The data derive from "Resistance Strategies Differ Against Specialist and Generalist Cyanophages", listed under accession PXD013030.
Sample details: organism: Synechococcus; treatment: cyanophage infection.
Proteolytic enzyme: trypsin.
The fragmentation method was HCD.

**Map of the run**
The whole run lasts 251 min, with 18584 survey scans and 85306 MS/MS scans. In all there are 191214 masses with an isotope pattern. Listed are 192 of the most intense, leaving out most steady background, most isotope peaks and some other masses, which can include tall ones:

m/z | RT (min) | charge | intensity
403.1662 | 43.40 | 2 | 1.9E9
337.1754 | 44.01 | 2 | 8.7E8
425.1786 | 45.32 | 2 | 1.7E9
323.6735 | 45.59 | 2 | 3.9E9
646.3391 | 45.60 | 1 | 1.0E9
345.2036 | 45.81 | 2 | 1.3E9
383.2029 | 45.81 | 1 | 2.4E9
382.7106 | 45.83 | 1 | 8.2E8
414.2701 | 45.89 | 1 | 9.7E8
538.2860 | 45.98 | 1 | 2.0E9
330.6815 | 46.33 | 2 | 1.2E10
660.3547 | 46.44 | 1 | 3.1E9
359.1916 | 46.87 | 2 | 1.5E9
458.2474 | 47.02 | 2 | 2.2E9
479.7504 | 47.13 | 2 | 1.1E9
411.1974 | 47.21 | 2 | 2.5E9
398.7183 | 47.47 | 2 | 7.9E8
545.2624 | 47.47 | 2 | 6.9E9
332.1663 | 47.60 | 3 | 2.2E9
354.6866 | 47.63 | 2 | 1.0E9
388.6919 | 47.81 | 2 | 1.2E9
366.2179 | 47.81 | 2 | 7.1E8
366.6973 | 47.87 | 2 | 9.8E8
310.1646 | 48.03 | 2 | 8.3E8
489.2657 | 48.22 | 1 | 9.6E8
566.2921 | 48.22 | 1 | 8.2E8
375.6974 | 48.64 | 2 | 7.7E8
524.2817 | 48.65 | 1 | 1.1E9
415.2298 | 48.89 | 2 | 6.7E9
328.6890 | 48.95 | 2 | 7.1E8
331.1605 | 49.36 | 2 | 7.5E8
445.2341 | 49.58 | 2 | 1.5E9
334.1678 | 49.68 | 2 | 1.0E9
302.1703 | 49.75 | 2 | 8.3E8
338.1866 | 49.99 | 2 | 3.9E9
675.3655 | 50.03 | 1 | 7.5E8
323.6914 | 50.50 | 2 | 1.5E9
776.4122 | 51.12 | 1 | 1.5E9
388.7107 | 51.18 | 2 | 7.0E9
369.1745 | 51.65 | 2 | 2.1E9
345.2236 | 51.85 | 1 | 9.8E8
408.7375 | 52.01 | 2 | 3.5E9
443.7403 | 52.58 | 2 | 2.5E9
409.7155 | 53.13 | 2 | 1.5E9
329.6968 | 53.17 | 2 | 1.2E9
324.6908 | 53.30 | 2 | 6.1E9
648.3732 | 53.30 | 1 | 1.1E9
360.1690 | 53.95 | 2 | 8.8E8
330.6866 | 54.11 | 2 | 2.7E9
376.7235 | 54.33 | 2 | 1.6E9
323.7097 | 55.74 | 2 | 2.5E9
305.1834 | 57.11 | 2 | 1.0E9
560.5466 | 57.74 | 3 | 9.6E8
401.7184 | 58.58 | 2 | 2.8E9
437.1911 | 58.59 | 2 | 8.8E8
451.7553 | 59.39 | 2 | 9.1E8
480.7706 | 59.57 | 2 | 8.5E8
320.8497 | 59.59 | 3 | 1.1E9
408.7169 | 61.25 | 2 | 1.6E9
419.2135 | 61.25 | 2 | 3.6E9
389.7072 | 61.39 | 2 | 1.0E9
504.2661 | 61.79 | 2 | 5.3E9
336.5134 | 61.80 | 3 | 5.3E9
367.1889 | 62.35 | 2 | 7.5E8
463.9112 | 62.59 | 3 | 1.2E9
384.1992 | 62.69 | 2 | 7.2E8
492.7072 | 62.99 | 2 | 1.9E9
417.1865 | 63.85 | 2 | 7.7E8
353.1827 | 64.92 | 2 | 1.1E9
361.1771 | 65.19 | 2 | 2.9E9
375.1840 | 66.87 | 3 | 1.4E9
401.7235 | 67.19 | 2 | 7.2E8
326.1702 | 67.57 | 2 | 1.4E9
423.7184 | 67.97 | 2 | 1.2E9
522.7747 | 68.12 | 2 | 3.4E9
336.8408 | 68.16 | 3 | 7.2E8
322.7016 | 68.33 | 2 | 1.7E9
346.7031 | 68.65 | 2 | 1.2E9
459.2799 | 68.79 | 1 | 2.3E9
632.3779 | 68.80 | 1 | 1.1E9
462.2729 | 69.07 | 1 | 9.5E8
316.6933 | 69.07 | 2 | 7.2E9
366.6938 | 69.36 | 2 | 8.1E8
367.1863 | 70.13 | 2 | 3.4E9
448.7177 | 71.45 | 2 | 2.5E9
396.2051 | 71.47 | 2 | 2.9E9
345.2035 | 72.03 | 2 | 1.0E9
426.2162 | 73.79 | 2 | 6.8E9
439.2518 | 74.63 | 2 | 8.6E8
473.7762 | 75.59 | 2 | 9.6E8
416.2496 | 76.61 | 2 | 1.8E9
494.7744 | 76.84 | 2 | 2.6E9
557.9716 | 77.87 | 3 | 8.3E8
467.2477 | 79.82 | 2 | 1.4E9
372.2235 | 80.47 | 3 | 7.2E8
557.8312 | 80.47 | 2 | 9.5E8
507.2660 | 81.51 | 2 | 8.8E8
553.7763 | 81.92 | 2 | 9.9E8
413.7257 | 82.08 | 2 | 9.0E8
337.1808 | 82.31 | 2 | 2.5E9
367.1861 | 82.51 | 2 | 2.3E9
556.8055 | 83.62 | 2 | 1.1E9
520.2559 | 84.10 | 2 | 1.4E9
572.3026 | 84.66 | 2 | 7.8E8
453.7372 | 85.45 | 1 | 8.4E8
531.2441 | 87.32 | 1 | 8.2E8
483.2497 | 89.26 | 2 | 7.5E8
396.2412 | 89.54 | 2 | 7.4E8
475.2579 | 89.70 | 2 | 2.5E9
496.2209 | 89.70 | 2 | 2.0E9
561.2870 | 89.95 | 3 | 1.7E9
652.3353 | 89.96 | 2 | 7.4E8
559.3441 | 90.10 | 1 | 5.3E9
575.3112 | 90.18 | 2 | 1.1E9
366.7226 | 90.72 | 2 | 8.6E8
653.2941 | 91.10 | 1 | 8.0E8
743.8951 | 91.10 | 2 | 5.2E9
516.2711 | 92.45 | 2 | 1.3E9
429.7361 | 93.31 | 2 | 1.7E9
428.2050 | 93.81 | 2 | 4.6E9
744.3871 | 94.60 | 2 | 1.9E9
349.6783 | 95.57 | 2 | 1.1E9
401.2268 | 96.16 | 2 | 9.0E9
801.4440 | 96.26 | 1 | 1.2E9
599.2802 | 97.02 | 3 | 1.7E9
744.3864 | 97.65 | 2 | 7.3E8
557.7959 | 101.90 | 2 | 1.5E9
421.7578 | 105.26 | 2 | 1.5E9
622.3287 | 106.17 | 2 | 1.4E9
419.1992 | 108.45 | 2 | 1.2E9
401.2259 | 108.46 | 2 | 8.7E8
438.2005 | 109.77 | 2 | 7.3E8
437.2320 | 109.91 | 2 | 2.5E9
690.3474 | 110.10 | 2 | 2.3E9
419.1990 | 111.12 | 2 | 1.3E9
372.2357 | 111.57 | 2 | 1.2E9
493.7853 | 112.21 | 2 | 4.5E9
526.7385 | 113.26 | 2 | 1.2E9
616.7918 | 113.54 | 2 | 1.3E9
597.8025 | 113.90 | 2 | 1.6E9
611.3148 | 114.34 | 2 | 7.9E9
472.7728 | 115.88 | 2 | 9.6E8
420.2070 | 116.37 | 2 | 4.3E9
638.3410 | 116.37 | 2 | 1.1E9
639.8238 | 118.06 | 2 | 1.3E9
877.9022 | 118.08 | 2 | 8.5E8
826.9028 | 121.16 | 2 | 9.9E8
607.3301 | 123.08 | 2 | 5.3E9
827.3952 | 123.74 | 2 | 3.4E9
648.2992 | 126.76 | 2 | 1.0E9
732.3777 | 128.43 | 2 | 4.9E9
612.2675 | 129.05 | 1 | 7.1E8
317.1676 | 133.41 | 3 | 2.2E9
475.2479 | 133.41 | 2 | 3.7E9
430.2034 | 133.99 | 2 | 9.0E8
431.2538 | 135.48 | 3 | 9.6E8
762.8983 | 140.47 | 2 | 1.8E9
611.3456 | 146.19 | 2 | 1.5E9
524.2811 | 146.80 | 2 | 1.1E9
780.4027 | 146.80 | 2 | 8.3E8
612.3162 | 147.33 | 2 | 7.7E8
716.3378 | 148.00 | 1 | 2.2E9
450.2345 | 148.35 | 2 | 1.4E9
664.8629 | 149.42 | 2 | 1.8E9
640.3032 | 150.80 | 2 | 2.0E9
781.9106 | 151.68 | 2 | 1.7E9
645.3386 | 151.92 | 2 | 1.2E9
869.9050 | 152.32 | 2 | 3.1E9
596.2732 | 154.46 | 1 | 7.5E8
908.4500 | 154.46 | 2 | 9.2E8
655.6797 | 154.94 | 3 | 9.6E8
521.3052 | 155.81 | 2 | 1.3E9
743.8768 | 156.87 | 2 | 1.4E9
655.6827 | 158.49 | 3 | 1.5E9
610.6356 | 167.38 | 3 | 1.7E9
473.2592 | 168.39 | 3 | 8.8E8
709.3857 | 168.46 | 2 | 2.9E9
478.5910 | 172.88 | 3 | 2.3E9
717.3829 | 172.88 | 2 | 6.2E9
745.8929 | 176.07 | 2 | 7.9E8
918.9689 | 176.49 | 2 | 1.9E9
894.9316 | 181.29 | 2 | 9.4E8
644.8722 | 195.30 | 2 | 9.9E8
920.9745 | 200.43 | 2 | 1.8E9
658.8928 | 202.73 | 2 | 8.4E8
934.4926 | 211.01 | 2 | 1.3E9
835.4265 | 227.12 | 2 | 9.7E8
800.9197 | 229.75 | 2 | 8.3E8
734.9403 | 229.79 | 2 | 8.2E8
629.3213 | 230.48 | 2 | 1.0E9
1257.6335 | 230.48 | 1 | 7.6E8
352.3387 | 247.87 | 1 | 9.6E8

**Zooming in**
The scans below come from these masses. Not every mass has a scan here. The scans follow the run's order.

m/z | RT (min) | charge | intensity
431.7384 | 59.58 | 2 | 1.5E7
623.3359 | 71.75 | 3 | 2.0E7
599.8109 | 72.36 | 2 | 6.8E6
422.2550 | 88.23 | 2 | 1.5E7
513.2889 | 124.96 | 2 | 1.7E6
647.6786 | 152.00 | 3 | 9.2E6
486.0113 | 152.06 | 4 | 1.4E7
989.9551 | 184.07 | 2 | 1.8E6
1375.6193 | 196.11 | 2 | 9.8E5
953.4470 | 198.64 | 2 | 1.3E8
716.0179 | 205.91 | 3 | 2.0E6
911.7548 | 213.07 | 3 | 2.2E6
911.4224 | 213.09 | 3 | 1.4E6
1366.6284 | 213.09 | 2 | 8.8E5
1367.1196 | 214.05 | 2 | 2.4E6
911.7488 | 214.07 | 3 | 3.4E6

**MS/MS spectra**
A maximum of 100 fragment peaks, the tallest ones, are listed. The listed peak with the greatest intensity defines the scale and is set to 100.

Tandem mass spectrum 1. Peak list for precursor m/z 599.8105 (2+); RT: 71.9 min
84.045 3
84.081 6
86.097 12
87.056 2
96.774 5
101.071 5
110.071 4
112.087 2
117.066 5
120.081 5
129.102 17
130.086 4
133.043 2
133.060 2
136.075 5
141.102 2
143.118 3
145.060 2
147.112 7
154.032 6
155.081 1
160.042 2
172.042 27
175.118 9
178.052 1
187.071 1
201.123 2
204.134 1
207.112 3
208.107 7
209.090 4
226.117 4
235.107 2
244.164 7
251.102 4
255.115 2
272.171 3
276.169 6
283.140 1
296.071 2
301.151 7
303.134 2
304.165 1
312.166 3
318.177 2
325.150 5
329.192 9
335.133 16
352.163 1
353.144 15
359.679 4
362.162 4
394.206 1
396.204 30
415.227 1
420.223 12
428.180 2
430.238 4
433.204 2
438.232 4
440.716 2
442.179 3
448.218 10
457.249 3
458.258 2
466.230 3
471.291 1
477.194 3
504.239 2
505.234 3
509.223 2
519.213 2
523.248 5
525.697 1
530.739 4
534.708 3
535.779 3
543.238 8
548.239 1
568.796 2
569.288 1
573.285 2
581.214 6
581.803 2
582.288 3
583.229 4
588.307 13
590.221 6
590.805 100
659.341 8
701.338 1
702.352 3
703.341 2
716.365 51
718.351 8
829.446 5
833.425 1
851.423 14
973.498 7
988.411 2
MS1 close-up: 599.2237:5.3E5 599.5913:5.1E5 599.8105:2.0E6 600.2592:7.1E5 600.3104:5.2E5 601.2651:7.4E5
Candidates, best first:
1. QPGSIGAGTTPGR, 99%
Peak assignments: 84.045 (imm(Q-NH3)); 86.097 (imm(L/I)); 101.071 (a(1)); 112.087 (imm(R-NH3)); 117.066 (GS-CO internal); 145.060 (GS internal); 155.081 (PG internal); 175.118 (y(1)); 201.123 (SI internal); 208.107 (b(2)-H2O); 209.090 (b(2)-NH3); 226.117 (b(2)); 283.140 (b(3)); 312.166 (y(3)-NH3); 329.192 (y(3)); 352.163 (b(4)-H2O); 353.144 (b(4)-NH3); 415.227 (y(9)++); 430.238 (y(4)); 466.230 (b(5)-NH3); 523.248 (b(6)-NH3); 535.779 (y(12)++); 588.307 (y(6)); 590.805 (prec-H2O++); 659.341 (y(7)); 716.365 (y(8)); 829.446 (y(9)); 973.498 (y(11))

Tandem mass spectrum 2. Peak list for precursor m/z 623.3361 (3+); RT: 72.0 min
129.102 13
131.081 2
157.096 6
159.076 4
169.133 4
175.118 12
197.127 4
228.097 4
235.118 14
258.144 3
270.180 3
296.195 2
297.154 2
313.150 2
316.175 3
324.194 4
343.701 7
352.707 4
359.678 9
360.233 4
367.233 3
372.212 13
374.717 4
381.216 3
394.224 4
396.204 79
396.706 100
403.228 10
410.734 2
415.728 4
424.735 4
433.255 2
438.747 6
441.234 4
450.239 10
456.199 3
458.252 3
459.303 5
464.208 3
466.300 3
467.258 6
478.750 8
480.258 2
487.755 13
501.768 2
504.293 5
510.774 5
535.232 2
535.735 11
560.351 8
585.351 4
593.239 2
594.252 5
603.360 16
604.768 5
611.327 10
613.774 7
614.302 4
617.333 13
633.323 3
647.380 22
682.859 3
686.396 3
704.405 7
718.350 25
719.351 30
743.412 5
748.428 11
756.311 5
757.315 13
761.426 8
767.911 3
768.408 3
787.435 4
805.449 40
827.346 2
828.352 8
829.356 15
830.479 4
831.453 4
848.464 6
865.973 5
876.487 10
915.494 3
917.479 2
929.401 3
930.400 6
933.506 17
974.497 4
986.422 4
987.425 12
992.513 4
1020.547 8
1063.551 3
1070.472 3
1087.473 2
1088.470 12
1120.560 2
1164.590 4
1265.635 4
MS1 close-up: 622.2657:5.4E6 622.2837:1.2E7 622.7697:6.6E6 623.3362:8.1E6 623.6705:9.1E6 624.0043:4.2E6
Candidates, best first:
1. HPVVAVTGSSGAGTSTVK(+57.02)R, 90%
Peak assignments: 131.081 (TG-CO internal); 159.076 (TG internal); 169.133 (PV-CO internal); 175.118 (y(1)); 197.127 (PV internal); 235.118 (b(2)); 258.144 (VTG internal); 270.180 (VVA internal); 296.195 (PVV internal); 316.175 (b(3)-H2O); 324.194 (y(5)++); 343.701 (b(7)-H2O++); 352.707 (b(7)++); 360.233 (y(2)); 367.233 (PVVA internal); 372.212 (b(8)-H2O++); 374.717 (y(6)++); 381.216 (b(8)++); 394.224 (y(7)-H2O++); 403.228 (y(7)++); 415.728 (b(9)-H2O++); 424.735 (b(9)++); 433.255 (b(4)); 438.747 (y(8)++); 458.252 (y(9)-H2O++); 459.303 (y(3)); 466.300 (PVVAV internal); 467.258 (y(9)++); 487.755 (b(11)-H2O++); 501.768 (y(10)-H2O++); 504.293 (b(5)); 510.774 (y(10)++); 560.351 (y(4)); 585.351 (b(6)-H2O); 603.360 (b(6)); 617.333 (prec-H2O+++); 633.323 (y(13)++); 647.380 (y(5)); 682.859 (y(14)++); 686.396 (b(7)-H2O); 704.405 (b(7)); 743.412 (b(8)-H2O); 748.428 (y(6)); 761.426 (b(8)); 767.911 (y(16)++); 768.408 (y(16)++ M+1); 787.435 (y(7)-H2O); 805.449 (y(7)); 848.464 (b(9)); 865.973 (y(18)++); 876.487 (y(8)); 915.494 (y(9)-H2O); 917.479 (b(10)-H2O); 933.506 (y(9)); 974.497 (b(11)-H2O); 992.513 (b(11)); 1020.547 (y(10)); 1063.551 (b(12)); 1120.560 (b(13)); 1164.590 (y(12)); 1265.635 (y(13))

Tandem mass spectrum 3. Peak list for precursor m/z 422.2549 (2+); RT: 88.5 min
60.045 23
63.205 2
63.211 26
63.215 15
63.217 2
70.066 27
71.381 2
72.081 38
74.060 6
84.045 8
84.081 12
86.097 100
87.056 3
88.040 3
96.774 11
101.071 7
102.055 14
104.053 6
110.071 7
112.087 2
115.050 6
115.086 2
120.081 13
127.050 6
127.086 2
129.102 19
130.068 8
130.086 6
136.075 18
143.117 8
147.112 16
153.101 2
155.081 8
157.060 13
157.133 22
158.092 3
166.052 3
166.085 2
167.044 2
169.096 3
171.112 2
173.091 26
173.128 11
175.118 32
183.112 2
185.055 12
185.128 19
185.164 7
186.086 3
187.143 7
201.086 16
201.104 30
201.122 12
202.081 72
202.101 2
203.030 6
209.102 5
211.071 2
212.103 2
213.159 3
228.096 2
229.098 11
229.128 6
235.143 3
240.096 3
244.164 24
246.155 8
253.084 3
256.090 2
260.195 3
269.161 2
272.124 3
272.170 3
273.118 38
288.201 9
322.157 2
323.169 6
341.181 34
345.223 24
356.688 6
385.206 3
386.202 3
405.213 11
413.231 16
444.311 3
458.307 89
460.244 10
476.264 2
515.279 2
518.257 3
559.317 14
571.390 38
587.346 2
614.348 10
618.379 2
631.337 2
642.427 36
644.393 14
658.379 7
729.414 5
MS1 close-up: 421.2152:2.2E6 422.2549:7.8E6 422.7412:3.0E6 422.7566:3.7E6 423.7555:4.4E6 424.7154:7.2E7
Candidates, best first:
1. SNAILVAR, 99%
Peak assignments: 60.045 (a(1)); 72.081 (imm(V)); 86.097 (imm(L/I)); 87.056 (imm(N)); 112.087 (imm(R-NH3)); 143.117 (VA-CO internal); 157.133 (AI-CO internal); 158.092 (y(1)-NH3); 171.112 (VA internal); 175.118 (y(1)); 185.055 (b(2)-NH3); 185.128 (AI internal); 185.164 (LV-CO internal); 186.086 (NA internal); 202.081 (b(2)); 213.159 (LV internal); 229.128 (y(2)-NH3); 246.155 (y(2)); 256.090 (b(3)-NH3); 273.118 (b(3)); 345.223 (y(3)); 386.202 (b(4)); 458.307 (y(4)); 571.390 (y(5)); 642.427 (y(6))

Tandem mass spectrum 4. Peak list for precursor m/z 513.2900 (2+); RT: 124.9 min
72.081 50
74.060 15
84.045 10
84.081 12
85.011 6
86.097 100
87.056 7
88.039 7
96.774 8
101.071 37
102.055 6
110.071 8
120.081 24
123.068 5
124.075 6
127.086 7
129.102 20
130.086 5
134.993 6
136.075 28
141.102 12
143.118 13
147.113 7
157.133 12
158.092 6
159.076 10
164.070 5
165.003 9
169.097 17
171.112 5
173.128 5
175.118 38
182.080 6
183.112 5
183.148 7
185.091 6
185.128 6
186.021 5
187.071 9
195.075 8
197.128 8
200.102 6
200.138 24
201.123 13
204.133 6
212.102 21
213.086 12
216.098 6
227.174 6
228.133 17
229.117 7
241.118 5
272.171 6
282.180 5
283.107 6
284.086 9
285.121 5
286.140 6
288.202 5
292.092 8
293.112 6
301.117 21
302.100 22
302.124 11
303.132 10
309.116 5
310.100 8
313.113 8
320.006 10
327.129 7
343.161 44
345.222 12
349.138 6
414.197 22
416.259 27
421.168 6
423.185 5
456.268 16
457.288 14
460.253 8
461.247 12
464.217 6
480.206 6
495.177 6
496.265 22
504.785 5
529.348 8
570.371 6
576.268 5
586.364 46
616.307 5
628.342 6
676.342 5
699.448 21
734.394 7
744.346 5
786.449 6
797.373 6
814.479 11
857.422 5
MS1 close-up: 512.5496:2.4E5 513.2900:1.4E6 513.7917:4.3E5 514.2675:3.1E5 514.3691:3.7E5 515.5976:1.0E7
Candidates, best first:
1. NPDLGIAAVR, 99%
Peak assignments: 72.081 (imm(V)); 86.097 (imm(L/I)); 87.056 (a(1)); 88.039 (imm(D)); 158.092 (y(1)-NH3); 175.118 (y(1)); 195.075 (b(2)-NH3); 212.102 (b(2)); 286.140 (DLG internal); 309.116 (b(3)-H2O); 310.100 (b(3)-NH3); 327.129 (b(3)); 345.222 (y(3)); 416.259 (y(4)); 423.185 (b(4)-NH3); 456.268 (y(9)++); 480.206 (b(5)-NH3); 529.348 (y(5)); 586.364 (y(6)); 699.448 (y(7)); 814.479 (y(8))

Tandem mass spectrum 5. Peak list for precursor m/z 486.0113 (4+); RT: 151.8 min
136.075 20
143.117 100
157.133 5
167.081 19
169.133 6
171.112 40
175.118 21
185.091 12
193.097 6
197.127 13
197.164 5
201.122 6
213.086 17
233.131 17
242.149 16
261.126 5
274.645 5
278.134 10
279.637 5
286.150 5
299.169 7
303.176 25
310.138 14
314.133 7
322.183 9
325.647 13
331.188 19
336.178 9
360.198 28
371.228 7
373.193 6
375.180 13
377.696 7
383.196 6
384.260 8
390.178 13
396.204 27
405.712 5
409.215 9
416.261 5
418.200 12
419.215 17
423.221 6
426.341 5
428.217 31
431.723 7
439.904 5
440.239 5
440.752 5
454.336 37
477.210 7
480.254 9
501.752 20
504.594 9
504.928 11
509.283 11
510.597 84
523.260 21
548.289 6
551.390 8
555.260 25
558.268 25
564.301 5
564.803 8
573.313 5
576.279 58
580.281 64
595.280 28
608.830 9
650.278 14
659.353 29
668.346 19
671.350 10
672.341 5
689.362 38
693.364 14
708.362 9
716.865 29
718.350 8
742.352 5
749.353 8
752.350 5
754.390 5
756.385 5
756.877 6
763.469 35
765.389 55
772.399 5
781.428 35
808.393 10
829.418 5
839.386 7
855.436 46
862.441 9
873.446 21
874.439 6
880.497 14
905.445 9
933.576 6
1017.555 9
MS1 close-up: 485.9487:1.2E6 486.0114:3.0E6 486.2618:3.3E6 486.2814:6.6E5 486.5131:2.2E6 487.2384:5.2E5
Candidates, best first:
1. GLAGLPDTAQHVLIHDGAR, 99%
Peak assignments: 143.117 (a(2)); 171.112 (b(2)); 175.118 (y(1)); 242.149 (b(3)); 278.134 (y(5)++); 286.150 (y(3)-NH3); 299.169 (b(4)); 303.176 (y(3)); 314.133 (PDT internal); 418.200 (y(4)); 439.904 (y(12)+++); 440.239 (y(12)+++ M+1); 440.752 (y(8)++); 509.283 (y(9)++); 510.597 (y(14)+++); 548.289 (y(15)+++); 555.260 (y(5)); 564.301 (y(10)-H2O++); 573.313 (y(10)++); 608.830 (y(11)++); 659.353 (y(12)++); 668.346 (y(6)); 716.865 (y(13)++); 756.385 (y(14)-H2O++); 756.877 (y(14)-NH3++); 765.389 (y(14)++); 781.428 (y(7)); 880.497 (y(8)); 1017.555 (y(9))

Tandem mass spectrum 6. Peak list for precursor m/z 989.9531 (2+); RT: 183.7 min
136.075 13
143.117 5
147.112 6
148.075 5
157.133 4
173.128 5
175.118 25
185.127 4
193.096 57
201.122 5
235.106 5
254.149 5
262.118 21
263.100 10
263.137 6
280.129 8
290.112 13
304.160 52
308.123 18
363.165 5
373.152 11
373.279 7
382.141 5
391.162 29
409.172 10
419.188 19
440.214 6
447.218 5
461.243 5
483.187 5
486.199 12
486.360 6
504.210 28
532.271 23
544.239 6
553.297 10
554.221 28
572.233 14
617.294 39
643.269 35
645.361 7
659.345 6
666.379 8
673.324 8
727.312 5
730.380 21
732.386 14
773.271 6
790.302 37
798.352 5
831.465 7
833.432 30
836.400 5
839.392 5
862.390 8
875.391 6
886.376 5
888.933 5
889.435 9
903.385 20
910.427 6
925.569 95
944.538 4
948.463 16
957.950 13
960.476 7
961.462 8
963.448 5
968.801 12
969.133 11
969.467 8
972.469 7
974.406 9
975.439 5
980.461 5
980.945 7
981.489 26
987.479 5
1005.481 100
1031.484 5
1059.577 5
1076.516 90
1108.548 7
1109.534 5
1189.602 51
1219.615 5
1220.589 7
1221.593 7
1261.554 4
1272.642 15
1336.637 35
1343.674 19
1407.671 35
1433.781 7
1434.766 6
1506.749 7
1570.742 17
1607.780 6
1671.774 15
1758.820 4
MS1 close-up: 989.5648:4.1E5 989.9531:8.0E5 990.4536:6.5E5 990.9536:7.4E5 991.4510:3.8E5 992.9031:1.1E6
Candidates, best first:
1. (+57.02)-YSTYAM(+15.99)LAGDTSILDER, 85%
Peak assignments: 136.075 (imm(Y)); 157.133 (LA-CO internal); 173.128 (SI-CO internal); 175.118 (y(1)); 185.127 (LA internal); 193.096 (a(1)); 201.122 (SI internal); 235.106 (YA internal); 280.129 (a(2)); 290.112 (b(2)-H2O); 304.160 (y(2)); 308.123 (b(2)); 382.141 (YAM(+15.99) internal); 391.162 (b(3)-H2O); 409.172 (b(3)); 419.188 (y(3)); 483.187 (TYAM(+15.99) internal); 532.271 (y(4)); 544.239 (a(4)); 554.221 (b(4)-H2O); 572.233 (b(4)); 643.269 (b(5)); 645.361 (y(5)); 732.386 (y(6)); 790.302 (b(6)); 833.432 (y(7)); 836.400 (y(15)++); 839.392 (b(7)-CH4SO); 875.391 (a(7)); 903.385 (b(7)); 910.427 (b(8)-CH4SO); 948.463 (y(8)); 957.950 (prec-CH4SO++); 980.945 (prec-H2O++); 987.479 (y(9)-H2O); 1005.481 (y(9)); 1076.516 (y(10)); 1189.602 (y(11)); 1272.642 (y(12)-CH4SO); 1336.637 (y(12)); 1343.674 (y(13)-CH4SO); 1407.671 (y(13)); 1570.742 (y(14)); 1607.780 (y(15)-CH4SO); 1671.774 (y(15)); 1758.820 (y(16))

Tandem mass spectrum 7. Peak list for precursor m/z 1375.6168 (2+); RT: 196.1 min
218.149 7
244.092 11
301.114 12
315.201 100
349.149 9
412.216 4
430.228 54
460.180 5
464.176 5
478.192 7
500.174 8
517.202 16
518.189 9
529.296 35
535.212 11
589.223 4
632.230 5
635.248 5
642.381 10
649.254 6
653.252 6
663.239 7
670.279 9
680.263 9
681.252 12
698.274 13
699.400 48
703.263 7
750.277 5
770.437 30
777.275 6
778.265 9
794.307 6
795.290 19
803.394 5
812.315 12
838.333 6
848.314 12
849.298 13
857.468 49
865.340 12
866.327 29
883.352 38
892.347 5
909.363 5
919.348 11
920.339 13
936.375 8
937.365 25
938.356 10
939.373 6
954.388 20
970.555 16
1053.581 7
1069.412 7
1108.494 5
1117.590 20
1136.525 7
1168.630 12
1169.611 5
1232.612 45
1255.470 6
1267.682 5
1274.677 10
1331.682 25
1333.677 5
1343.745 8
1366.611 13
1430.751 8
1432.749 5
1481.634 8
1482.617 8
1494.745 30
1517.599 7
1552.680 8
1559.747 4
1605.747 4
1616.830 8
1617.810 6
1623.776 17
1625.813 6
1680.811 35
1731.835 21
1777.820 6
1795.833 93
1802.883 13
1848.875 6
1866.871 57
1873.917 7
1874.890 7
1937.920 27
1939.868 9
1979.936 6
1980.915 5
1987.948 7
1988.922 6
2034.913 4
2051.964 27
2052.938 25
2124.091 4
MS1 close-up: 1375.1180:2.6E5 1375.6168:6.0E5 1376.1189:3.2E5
Candidates, best first:
1. SFNEGYNAAN(+0.98)GEYVDM(+15.99)LSAGIVDPAK via the M+1 peak, 90%
Peak assignments: 218.149 (y(2)); 244.092 (NE internal); 301.114 (NEG internal); 315.201 (y(3)); 349.149 (b(3)); 412.216 (y(4)-H2O); 430.228 (y(4)); 460.180 (b(4)-H2O); 464.176 (NEGY internal); 478.192 (b(4)); 517.202 (b(5)-H2O); 518.189 (b(5)-NH3); 529.296 (y(5)); 535.212 (b(5)); 642.381 (y(6)); 670.279 (a(6)); 680.263 (b(6)-H2O); 681.252 (b(6)-NH3); 698.274 (b(6)); 699.400 (y(7)); 770.437 (y(8)); 794.307 (b(7)-H2O); 795.290 (b(7)-NH3); 803.394 (y(15)-H2O++); 812.315 (b(7)); 857.468 (y(9)); 865.340 (b(8)-H2O); 866.327 (b(8)-NH3); 883.352 (b(8)); 936.375 (b(9)-H2O); 937.365 (b(9)-NH3); 954.388 (b(9)); 970.555 (y(10)); 1069.412 (b(10)); 1117.590 (y(11)); 1136.525 (y(22)++); 1232.612 (y(12)); 1255.470 (b(12)); 1267.682 (y(13)-CH4SO); 1331.682 (y(13)); 1366.611 (prec-NH3++); 1430.751 (y(14)-CH4SO); 1494.745 (y(14)); 1517.599 (b(14)); 1623.776 (y(15)); 1680.811 (y(16)); 1731.835 (y(17)-CH4SO); 1777.820 (y(17)-H2O); 1795.833 (y(17)); 1802.883 (y(18)-CH4SO); 1848.875 (y(18)-H2O); 1866.871 (y(18)); 1873.917 (y(19)-CH4SO); 1937.920 (y(19)); 1987.948 (y(20)-CH4SO); 2034.913 (y(20)-NH3); 2051.964 (y(20))

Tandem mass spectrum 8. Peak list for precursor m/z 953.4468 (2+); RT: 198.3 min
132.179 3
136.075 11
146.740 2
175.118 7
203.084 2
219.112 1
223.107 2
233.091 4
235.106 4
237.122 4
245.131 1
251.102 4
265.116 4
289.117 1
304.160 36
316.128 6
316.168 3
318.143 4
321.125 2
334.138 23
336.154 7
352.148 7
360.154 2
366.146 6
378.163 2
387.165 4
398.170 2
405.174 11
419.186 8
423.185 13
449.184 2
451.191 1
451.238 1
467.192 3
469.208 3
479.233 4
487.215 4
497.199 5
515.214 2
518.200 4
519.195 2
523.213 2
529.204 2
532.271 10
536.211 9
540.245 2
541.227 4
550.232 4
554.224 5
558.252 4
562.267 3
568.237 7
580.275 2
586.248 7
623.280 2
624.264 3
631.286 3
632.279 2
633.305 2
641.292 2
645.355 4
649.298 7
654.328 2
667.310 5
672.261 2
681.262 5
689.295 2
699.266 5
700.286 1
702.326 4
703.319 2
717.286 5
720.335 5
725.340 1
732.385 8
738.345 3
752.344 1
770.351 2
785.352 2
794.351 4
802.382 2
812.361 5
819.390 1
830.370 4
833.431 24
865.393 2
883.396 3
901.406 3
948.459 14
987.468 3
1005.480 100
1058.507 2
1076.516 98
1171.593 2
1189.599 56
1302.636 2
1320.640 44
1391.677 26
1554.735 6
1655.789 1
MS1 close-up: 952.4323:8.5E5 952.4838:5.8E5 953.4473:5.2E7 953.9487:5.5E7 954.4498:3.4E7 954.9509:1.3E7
Compared with scan 6, the neutral mass is about 73.01 Da lighter. Shared peaks include scan 6's y(4), y(5), y(6), y(7), y(8), y(9), y(10) and y(11). Moved by the same mass: scan 6's b(6) to 717.286, b(7) to 830.370.
Candidates, best first:
1. YSTYAMLAGDTSILDER, 99%
Peak assignments: 136.075 (imm(Y)); 175.118 (y(1)); 203.084 (AM internal); 223.107 (a(2)); 233.091 (b(2)-H2O); 235.106 (YA internal); 237.122 (TY-CO internal); 245.131 (ML internal); 251.102 (b(2)); 265.116 (TY internal); 304.160 (y(2)); 316.168 (AML internal); 318.143 (TYA-H2O internal); 334.138 (b(3)-H2O); 336.154 (TYA internal); 352.148 (b(3)); 366.146 (YAM internal); 419.186 (y(3)); 423.185 (STYA internal); 467.192 (TYAM internal); 479.233 (YAML internal); 487.215 (a(4)); 497.199 (b(4)-H2O); 515.214 (b(4)); 532.271 (y(4)); 558.252 (a(5)); 568.237 (b(5)-H2O); 586.248 (b(5)); 645.355 (y(5)); 689.295 (a(6)); 717.286 (b(6)); 732.385 (y(6)); 802.382 (a(7)); 812.361 (b(7)-H2O); 819.390 (y(15)-H2O++); 830.370 (b(7)); 833.431 (y(7)); 883.396 (b(8)-H2O); 901.406 (b(8)); 948.459 (y(8)); 987.468 (y(9)-H2O); 1005.480 (y(9)); 1058.507 (y(10)-H2O); 1076.516 (y(10)); 1171.593 (y(11)-H2O); 1189.599 (y(11)); 1302.636 (y(12)-H2O); 1320.640 (y(12)); 1391.677 (y(13)); 1554.735 (y(14)); 1655.789 (y(15))

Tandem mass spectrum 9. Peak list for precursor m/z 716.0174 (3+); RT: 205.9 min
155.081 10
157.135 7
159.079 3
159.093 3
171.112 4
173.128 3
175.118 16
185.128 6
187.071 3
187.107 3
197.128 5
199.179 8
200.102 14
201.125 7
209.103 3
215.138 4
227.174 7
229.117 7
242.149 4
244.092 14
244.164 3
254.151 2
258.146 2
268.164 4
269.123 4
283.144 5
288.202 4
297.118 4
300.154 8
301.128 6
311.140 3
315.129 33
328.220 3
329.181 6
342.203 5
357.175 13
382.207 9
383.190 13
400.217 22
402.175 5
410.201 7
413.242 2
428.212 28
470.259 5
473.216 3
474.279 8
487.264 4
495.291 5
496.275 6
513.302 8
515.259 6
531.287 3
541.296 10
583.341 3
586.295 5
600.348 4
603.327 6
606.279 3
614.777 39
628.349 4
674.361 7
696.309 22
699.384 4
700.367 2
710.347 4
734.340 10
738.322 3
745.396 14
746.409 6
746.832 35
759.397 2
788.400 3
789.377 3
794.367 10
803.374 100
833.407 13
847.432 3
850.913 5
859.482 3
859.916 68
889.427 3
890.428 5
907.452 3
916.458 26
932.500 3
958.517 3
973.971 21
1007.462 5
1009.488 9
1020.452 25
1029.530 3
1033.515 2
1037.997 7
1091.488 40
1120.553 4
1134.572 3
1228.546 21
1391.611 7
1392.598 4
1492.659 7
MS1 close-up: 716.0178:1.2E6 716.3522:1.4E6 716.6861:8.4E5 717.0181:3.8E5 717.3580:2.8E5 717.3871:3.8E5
Candidates, best first:
1. AGADLILTYHAC(+57.02)DAAEWLR, 99%
Peak assignments: 159.093 (imm(W)); 175.118 (y(1)); 187.071 (AD internal); 197.128 (LT-H2O internal); 199.179 (LI-CO internal); 200.102 (b(3)); 209.103 (HA internal); 215.138 (LT internal); 227.174 (LI internal); 229.117 (DL internal); 244.092 (GAD internal); 288.202 (y(2)); 297.118 (b(4)-H2O); 300.154 (ADL internal); 301.128 (YH internal); 315.129 (b(4)); 328.220 (ILT internal); 342.203 (DLI internal); 357.175 (GADL internal); 400.217 (a(5)); 402.175 (TYH internal); 410.201 (b(5)-H2O); 428.212 (b(5)); 474.279 (y(3)); 513.302 (a(6)); 515.259 (LTYH internal); 541.296 (b(6)); 586.295 (y(4)-NH3); 603.327 (y(4)); 614.777 (y(10)++); 674.361 (y(5)); 696.309 (y(11)++); 738.322 (y(12)-NH3++); 745.396 (y(6)); 746.832 (y(12)++); 794.367 (y(13)-H2O++); 803.374 (y(13)++); 850.913 (y(14)-H2O++); 859.916 (y(14)++); 907.452 (y(15)-H2O++); 916.458 (y(15)++); 973.971 (y(16)++); 1009.488 (y(17)++); 1020.452 (y(8)); 1037.997 (y(18)++); 1091.488 (y(9)); 1228.546 (y(10)); 1391.611 (y(11)); 1492.659 (y(12))

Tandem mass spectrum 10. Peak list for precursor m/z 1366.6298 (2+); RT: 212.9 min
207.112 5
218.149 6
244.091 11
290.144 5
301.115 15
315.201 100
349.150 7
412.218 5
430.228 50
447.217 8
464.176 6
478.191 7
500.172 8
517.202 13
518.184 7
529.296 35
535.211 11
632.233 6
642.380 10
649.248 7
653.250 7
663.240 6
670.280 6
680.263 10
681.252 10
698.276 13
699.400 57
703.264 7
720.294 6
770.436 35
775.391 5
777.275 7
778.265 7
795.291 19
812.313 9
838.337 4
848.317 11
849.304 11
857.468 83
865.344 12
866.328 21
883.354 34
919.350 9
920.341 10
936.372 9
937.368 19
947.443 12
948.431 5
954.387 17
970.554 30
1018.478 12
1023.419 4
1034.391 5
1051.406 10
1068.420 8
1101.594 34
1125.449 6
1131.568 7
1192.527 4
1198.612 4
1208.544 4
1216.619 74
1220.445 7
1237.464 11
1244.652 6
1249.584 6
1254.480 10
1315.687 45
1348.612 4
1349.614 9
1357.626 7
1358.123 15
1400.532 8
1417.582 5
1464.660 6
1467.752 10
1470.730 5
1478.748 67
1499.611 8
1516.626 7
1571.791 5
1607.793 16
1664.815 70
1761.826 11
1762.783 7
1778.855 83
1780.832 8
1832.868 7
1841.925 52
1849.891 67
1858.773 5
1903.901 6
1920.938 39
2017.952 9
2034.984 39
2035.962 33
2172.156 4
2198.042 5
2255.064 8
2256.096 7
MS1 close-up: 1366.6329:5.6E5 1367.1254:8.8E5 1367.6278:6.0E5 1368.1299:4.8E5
Candidates, best first:
1. SFNEGYNAANGEYVDMLSAGIVDPAK, 99%
Peak assignments: 207.112 (a(2)); 218.149 (y(2)); 244.091 (NE internal); 301.115 (NEG internal); 315.201 (y(3)); 349.150 (b(3)); 412.218 (y(4)-H2O); 430.228 (y(4)); 464.176 (NEGY internal); 478.191 (b(4)); 517.202 (b(5)-H2O); 518.184 (b(5)-NH3); 529.296 (y(5)); 535.211 (b(5)); 642.380 (y(6)); 670.280 (a(6)); 680.263 (b(6)-H2O); 681.252 (b(6)-NH3); 698.276 (b(6)); 699.400 (y(7)); 770.436 (y(8)); 795.291 (b(7)-NH3); 812.313 (b(7)); 857.468 (y(9)); 865.344 (b(8)-H2O); 866.328 (b(8)-NH3); 883.354 (b(8)); 936.372 (b(9)-H2O); 937.368 (b(9)-NH3); 954.387 (b(9)); 970.554 (y(10)); 1051.406 (b(10)-NH3); 1101.594 (y(11)); 1125.449 (b(11)); 1198.612 (y(12)-H2O); 1216.619 (y(12)); 1237.464 (b(12)-NH3); 1249.584 (y(24)++); 1315.687 (y(13)); 1357.626 (prec-H2O++); 1358.123 (prec-H2O++ M+1); 1400.532 (b(13)-NH3); 1478.748 (y(14)); 1499.611 (b(14)-NH3); 1516.626 (b(14)); 1607.793 (y(15)); 1664.815 (y(16)); 1761.826 (y(17)-NH3); 1778.855 (y(17)); 1832.868 (y(18)-NH3); 1849.891 (y(18)); 1903.901 (y(19)-NH3); 1920.938 (y(19)); 2017.952 (y(20)-NH3); 2034.984 (y(20)); 2198.042 (y(21)); 2255.064 (y(22))

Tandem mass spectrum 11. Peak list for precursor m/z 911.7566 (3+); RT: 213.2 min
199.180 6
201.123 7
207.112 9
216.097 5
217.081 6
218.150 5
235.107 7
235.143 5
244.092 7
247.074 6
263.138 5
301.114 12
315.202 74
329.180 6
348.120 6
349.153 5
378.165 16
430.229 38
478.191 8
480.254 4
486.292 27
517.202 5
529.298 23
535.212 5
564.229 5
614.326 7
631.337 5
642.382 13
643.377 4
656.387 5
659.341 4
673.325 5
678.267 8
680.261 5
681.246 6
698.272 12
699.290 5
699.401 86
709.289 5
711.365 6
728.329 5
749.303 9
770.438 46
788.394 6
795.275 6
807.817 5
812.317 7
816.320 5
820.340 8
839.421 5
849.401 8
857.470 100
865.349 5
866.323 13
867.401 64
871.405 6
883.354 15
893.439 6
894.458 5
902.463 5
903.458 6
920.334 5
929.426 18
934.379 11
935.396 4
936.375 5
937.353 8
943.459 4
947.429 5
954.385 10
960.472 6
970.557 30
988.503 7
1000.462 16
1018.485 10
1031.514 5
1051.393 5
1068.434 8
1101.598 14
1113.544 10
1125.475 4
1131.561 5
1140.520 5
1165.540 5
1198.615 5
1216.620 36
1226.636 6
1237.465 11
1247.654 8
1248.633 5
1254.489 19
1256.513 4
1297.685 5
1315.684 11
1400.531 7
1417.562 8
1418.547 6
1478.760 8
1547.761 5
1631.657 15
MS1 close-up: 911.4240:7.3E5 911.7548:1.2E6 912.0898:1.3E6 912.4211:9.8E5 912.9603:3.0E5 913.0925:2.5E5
Candidates, best first:
1. SFNEGYNAANGEYVDMLSAGIVDPAK via the M+1 peak, 99%
Peak assignments: 201.123 (y(2)-NH3); 207.112 (a(2)); 216.097 (SAG internal); 218.150 (y(2)); 235.107 (b(2)); 235.143 (YV-CO internal); 244.092 (NE internal); 247.074 (DM internal); 263.138 (YV internal); 301.114 (NEG internal); 315.202 (y(3)); 329.180 (LSAG internal); 349.153 (b(3)); 378.165 (YVD internal); 430.229 (y(4)); 478.191 (b(4)); 517.202 (b(5)-H2O); 529.298 (y(5)); 535.212 (b(5)); 642.382 (y(6)); 680.261 (b(6)-H2O); 681.246 (b(6)-NH3); 698.272 (b(6)); 699.401 (y(7)); 770.438 (y(8)); 812.317 (b(7)); 857.470 (y(9)); 865.349 (b(8)-H2O); 866.323 (b(8)-NH3); 883.354 (b(8)); 936.375 (b(9)-H2O); 937.353 (b(9)-NH3); 954.385 (b(9)); 970.557 (y(10)); 1068.434 (b(10)); 1101.598 (y(11)); 1198.615 (y(12)-H2O); 1216.620 (y(12)); 1237.465 (b(12)-NH3); 1254.489 (b(12)); 1297.685 (y(13)-H2O); 1315.684 (y(13)); 1400.531 (b(13)-NH3); 1417.562 (b(13)); 1478.760 (y(14)); 1631.657 (b(15))

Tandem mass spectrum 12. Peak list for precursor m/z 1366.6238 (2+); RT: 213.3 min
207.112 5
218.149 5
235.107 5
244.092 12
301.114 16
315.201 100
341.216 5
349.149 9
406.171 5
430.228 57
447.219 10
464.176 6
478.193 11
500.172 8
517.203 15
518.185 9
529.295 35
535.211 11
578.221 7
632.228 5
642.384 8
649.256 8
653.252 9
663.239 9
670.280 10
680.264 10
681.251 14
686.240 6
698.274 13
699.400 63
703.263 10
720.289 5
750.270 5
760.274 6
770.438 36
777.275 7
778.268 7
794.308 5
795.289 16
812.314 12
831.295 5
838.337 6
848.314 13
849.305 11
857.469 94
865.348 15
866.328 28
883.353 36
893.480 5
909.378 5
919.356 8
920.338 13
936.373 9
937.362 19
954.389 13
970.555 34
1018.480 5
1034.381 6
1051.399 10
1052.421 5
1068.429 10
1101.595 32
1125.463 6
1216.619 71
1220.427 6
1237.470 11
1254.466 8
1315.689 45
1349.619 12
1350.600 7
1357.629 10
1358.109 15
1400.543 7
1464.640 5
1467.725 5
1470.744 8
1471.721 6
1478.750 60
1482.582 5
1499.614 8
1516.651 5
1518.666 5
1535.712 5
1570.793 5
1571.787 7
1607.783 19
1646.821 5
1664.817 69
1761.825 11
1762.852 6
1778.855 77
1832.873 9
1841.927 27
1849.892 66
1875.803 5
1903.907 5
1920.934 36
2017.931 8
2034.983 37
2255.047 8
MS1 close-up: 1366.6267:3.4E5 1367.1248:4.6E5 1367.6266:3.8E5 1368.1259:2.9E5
The same precursor as scan 10 and at about the same time. Recurring here: that scan's y(14), y(15), y(16), y(17), y(18), y(19), y(20) and y(22).
Candidates, best first:
1. SFNEGYNAANGEYVDMLSAGIVDPAK, 99%
Peak assignments: 207.112 (a(2)); 218.149 (y(2)); 235.107 (b(2)); 244.092 (NE internal); 301.114 (NEG internal); 315.201 (y(3)); 341.216 (AGIV internal); 349.149 (b(3)); 406.171 (GYNA internal); 430.228 (y(4)); 464.176 (NEGY internal); 478.193 (b(4)); 517.203 (b(5)-H2O); 518.185 (b(5)-NH3); 529.295 (y(5)); 535.211 (b(5)); 642.384 (y(6)); 670.280 (a(6)); 680.264 (b(6)-H2O); 681.251 (b(6)-NH3); 698.274 (b(6)); 699.400 (y(7)); 770.438 (y(8)); 794.308 (b(7)-H2O); 795.289 (b(7)-NH3); 812.314 (b(7)); 857.469 (y(9)); 865.348 (b(8)-H2O); 866.328 (b(8)-NH3); 883.353 (b(8)); 936.373 (b(9)-H2O); 937.362 (b(9)-NH3); 954.389 (b(9)); 970.555 (y(10)); 1051.399 (b(10)-NH3); 1068.429 (b(10)); 1101.595 (y(11)); 1125.463 (b(11)); 1216.619 (y(12)); 1237.470 (b(12)-NH3); 1315.689 (y(13)); 1357.629 (prec-H2O++); 1358.109 (prec-NH3++); 1400.543 (b(13)-NH3); 1478.750 (y(14)); 1499.614 (b(14)-NH3); 1607.783 (y(15)); 1664.817 (y(16)); 1761.825 (y(17)-NH3); 1778.855 (y(17)); 1832.873 (y(18)-NH3); 1849.892 (y(18)); 1903.907 (y(19)-NH3); 1920.934 (y(19)); 2017.931 (y(20)-NH3); 2034.983 (y(20)); 2255.047 (y(22))

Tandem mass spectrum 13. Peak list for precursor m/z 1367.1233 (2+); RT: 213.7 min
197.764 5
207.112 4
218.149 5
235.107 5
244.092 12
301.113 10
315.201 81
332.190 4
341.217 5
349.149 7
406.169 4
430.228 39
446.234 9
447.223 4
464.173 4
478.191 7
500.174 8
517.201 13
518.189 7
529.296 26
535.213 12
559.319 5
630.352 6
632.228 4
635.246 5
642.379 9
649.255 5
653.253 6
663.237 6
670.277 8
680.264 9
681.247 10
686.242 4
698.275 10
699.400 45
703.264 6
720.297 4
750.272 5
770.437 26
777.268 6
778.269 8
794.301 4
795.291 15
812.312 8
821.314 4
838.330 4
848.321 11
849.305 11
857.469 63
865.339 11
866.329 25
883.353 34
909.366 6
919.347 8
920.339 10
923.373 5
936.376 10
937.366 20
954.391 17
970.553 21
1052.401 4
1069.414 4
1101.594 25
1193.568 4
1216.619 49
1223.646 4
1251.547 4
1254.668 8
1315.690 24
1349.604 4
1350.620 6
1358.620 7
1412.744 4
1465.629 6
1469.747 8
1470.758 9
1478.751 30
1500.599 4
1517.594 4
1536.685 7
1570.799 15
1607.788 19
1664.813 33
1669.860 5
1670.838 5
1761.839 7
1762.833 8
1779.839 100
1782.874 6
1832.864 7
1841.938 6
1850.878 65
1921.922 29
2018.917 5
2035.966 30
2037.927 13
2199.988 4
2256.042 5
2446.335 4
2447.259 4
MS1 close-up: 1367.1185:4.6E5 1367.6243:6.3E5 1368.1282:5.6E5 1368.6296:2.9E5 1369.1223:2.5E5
Compared with scan 10, this peptide measures about 0.99 Da heavier. Recurring here: scan 10's y(9), y(10), y(11), y(12), y(13), y(14), y(15) and y(16). Shifted by that mass: scan 10's y(17) to 1779.839, y(18) to 1850.878, y(19) to 1921.922, y(20) to 2035.966, y(22) to 2256.042.
Candidates, best first:
1. SFNEGYNAAN(+0.98)GEYVDMLSAGIVDPAK, 99%
Peak assignments: 207.112 (a(2)); 218.149 (y(2)); 235.107 (b(2)); 244.092 (NE internal); 301.113 (NEG internal); 315.201 (y(3)); 341.217 (AGIV internal); 349.149 (b(3)); 406.169 (GYNA internal); 430.228 (y(4)); 464.173 (NEGY internal); 478.191 (b(4)); 517.201 (b(5)-H2O); 518.189 (b(5)-NH3); 529.296 (y(5)); 535.213 (b(5)); 642.379 (y(6)); 670.277 (a(6)); 680.264 (b(6)-H2O); 681.247 (b(6)-NH3); 698.275 (b(6)); 699.400 (y(7)); 770.437 (y(8)); 794.301 (b(7)-H2O); 795.291 (b(7)-NH3); 812.312 (b(7)); 857.469 (y(9)); 865.339 (b(8)-H2O); 866.329 (b(8)-NH3); 883.353 (b(8)); 936.376 (b(9)-H2O); 937.366 (b(9)-NH3); 954.391 (b(9)); 970.553 (y(10)); 1052.401 (b(10)-NH3); 1069.414 (b(10)); 1101.594 (y(11)); 1216.619 (y(12)); 1315.690 (y(13)); 1478.751 (y(14)); 1500.599 (b(14)-NH3); 1607.788 (y(15)); 1664.813 (y(16)); 1761.839 (y(17)-H2O); 1762.833 (y(17)-H2O M+1); 1779.839 (y(17)); 1832.864 (y(18)-H2O); 1850.878 (y(18)); 1921.922 (y(19)); 2018.917 (y(20)-NH3); 2035.966 (y(20)); 2256.042 (y(22))

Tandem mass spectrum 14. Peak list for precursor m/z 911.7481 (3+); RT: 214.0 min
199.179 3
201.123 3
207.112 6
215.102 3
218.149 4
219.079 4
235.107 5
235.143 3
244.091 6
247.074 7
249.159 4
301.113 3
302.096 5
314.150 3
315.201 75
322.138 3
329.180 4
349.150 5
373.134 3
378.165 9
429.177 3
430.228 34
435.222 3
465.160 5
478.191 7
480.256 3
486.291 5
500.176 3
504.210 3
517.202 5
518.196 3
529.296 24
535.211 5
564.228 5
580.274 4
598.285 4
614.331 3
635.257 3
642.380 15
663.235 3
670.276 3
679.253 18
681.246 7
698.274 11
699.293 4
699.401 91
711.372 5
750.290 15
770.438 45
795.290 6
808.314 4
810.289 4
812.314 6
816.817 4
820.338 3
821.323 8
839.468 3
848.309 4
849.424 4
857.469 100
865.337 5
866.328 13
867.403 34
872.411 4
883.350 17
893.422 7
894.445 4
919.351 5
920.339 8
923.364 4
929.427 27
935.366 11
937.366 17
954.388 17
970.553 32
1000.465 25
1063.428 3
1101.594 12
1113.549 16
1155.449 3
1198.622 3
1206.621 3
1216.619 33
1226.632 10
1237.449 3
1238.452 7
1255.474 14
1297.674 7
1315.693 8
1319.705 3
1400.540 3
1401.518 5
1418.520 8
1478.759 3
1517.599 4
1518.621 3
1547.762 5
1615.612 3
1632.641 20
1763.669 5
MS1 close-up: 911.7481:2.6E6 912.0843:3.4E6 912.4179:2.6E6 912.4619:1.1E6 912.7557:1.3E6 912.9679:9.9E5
Same neutral mass as scan 13, in a different charge state and at about the same time. Recurring here: scan 13's y(7), y(8), y(9), y(10), y(11), y(12), y(13) and y(14).
Candidates, best first:
1. SFNEGYNAAN(+0.98)GEYVDMLSAGIVDPAK, 95%
Peak assignments: 201.123 (y(2)-NH3); 207.112 (a(2)); 215.102 (VD internal); 218.149 (y(2)); 219.079 (DM-CO internal); 235.107 (b(2)); 244.091 (NE internal); 247.074 (DM internal); 301.113 (NEG internal); 302.096 (N(+0.98)GE internal); 315.201 (y(3)); 329.180 (LSAG internal); 349.150 (b(3)); 373.134 (AN(+0.98)GE internal); 378.165 (YVD internal); 430.228 (y(4)); 465.160 (N(+0.98)GEY internal); 478.191 (b(4)); 517.202 (b(5)-H2O); 529.296 (y(5)); 535.211 (b(5)); 642.380 (y(6)); 670.276 (a(6)); 681.246 (b(6)-NH3); 698.274 (b(6)); 699.401 (y(7)); 770.438 (y(8)); 795.290 (b(7)-NH3); 812.314 (b(7)); 839.468 (y(9)-H2O); 857.469 (y(9)); 865.337 (b(8)-H2O); 866.328 (b(8)-NH3); 883.350 (b(8)); 937.366 (b(9)-NH3); 954.388 (b(9)); 970.553 (y(10)); 1101.594 (y(11)); 1198.622 (y(12)-H2O); 1216.619 (y(12)); 1238.452 (b(12)-NH3); 1255.474 (b(12)); 1297.674 (y(13)-H2O); 1315.693 (y(13)); 1400.540 (b(13)-H2O); 1401.518 (b(13)-NH3); 1478.759 (y(14)); 1517.599 (b(14)); 1615.612 (b(15)-NH3); 1632.641 (b(15)); 1763.669 (b(16))

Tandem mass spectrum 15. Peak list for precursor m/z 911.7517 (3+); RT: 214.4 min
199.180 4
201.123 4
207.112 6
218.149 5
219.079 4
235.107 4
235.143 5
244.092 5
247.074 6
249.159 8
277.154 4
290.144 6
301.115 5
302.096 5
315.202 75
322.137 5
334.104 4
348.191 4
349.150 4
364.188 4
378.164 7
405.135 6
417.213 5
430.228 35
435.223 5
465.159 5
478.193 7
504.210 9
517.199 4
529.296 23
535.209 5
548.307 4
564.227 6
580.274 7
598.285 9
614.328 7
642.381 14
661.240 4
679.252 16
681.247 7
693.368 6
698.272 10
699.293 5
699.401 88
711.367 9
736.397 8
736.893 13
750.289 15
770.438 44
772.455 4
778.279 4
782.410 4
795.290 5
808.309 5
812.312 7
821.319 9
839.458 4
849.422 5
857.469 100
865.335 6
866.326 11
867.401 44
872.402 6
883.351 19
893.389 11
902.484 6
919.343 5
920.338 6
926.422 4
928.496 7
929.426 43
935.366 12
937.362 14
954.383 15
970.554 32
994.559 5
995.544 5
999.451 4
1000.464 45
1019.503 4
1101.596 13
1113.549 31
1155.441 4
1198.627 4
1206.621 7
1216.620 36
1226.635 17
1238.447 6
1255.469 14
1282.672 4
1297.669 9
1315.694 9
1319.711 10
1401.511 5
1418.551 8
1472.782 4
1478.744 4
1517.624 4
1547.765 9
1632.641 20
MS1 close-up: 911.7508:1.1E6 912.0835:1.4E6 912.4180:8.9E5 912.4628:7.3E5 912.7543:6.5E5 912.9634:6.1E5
The same neutral mass as scan 13, at another charge. Recurring here: scan 13's y(7), y(8), y(9), y(10), y(11), y(12), y(13) and y(14).
Candidates, best first:
1. SFNEGYNAAN(+0.98)GEYVDMLSAGIVDPAK, 95%
Peak assignments: 201.123 (y(2)-NH3); 207.112 (a(2)); 218.149 (y(2)); 219.079 (DM-CO internal); 235.107 (b(2)); 244.092 (NE internal); 247.074 (DM internal); 301.115 (NEG internal); 302.096 (N(+0.98)GE internal); 315.202 (y(3)); 349.150 (b(3)); 378.164 (YVD internal); 430.228 (y(4)); 465.159 (N(+0.98)GEY internal); 478.193 (b(4)); 517.199 (b(5)-H2O); 529.296 (y(5)); 535.209 (b(5)); 642.381 (y(6)); 681.247 (b(6)-NH3); 698.272 (b(6)); 699.401 (y(7)); 770.438 (y(8)); 795.290 (b(7)-NH3); 812.312 (b(7)); 839.458 (y(9)-H2O); 857.469 (y(9)); 865.335 (b(8)-H2O); 866.326 (b(8)-NH3); 883.351 (b(8)); 937.362 (b(9)-NH3); 954.383 (b(9)); 970.554 (y(10)); 1101.596 (y(11)); 1216.620 (y(12)); 1238.447 (b(12)-NH3); 1255.469 (b(12)); 1297.669 (y(13)-H2O); 1315.694 (y(13)); 1401.511 (b(13)-NH3); 1418.551 (b(13)); 1478.744 (y(14)); 1517.624 (b(14)); 1632.641 (b(15))

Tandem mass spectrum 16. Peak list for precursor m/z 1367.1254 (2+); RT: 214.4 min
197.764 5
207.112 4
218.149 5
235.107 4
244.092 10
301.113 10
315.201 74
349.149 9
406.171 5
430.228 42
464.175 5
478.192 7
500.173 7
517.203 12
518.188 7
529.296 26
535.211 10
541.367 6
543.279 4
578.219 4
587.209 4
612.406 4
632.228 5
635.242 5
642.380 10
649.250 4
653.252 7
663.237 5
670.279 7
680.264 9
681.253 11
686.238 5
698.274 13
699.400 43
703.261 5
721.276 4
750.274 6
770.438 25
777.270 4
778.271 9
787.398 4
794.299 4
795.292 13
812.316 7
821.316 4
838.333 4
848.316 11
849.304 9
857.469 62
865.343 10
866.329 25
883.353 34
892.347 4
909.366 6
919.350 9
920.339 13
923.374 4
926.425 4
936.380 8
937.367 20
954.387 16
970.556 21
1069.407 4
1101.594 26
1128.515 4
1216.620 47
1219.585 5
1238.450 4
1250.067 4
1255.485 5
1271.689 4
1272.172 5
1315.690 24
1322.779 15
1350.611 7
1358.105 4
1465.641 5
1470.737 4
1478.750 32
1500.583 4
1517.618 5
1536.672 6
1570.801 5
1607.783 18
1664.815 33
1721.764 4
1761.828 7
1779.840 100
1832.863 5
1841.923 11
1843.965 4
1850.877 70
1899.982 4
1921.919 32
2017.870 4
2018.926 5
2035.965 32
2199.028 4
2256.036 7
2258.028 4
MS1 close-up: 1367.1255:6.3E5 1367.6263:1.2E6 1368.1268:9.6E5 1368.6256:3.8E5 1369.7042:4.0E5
Same neutral mass as scan 15, at another charge and at about the same time. The peaks in common include that scan's y(7), y(8), y(9), y(10), y(11), y(12), y(13) and y(14).
Candidates, best first:
1. SFNEGYNAAN(+0.98)GEYVDMLSAGIVDPAK, 99%
Peak assignments: 207.112 (a(2)); 218.149 (y(2)); 235.107 (b(2)); 244.092 (NE internal); 301.113 (NEG internal); 315.201 (y(3)); 349.149 (b(3)); 406.171 (GYNA internal); 430.228 (y(4)); 464.175 (NEGY internal); 478.192 (b(4)); 517.203 (b(5)-H2O); 518.188 (b(5)-NH3); 529.296 (y(5)); 535.211 (b(5)); 642.380 (y(6)); 670.279 (a(6)); 680.264 (b(6)-H2O); 681.253 (b(6)-NH3); 698.274 (b(6)); 699.400 (y(7)); 770.438 (y(8)); 795.292 (b(7)-NH3); 812.316 (b(7)); 857.469 (y(9)); 865.343 (b(8)-H2O); 866.329 (b(8)-NH3); 883.353 (b(8)); 936.380 (b(9)-H2O); 937.367 (b(9)-NH3); 954.387 (b(9)); 970.556 (y(10)); 1101.594 (y(11)); 1128.515 (y(22)++); 1216.620 (y(12)); 1238.450 (b(12)-NH3); 1250.067 (y(24)++); 1255.485 (b(12)); 1315.690 (y(13)); 1358.105 (prec-H2O++); 1478.750 (y(14)); 1500.583 (b(14)-NH3); 1517.618 (b(14)); 1607.783 (y(15)); 1664.815 (y(16)); 1761.828 (y(17)-H2O); 1779.840 (y(17)); 1832.863 (y(18)-H2O); 1850.877 (y(18)); 1921.919 (y(19)); 2018.926 (y(20)-NH3); 2035.965 (y(20)); 2199.028 (y(21)); 2256.036 (y(22))

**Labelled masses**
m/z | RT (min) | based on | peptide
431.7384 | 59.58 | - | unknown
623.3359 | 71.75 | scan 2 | HPVVAVTGSSGAGTSTVK(+57.02)R
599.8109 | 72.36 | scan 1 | QPGSIGAGTTPGR
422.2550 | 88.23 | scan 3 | SNAILVAR
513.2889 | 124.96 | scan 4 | NPDLGIAAVR
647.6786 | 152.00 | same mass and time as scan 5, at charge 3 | GLAGLPDTAQHVLIHDGAR
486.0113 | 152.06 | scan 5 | GLAGLPDTAQHVLIHDGAR
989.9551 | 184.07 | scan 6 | (+57.02)-YSTYAM(+15.99)LAGDTSILDER
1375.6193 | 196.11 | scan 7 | SFNEGYNAAN(+0.98)GEYVDM(+15.99)LSAGIVDPAK via the M+1 peak
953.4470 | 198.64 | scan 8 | YSTYAMLAGDTSILDER
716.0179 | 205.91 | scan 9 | AGADLILTYHAC(+57.02)DAAEWLR
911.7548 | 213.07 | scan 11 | SFNEGYNAANGEYVDMLSAGIVDPAK via the M+1 peak
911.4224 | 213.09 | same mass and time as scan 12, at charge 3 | SFNEGYNAANGEYVDMLSAGIVDPAK
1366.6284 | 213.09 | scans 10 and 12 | SFNEGYNAANGEYVDMLSAGIVDPAK
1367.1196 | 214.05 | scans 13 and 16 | SFNEGYNAAN(+0.98)GEYVDMLSAGIVDPAK
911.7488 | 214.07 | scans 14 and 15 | SFNEGYNAAN(+0.98)GEYVDMLSAGIVDPAK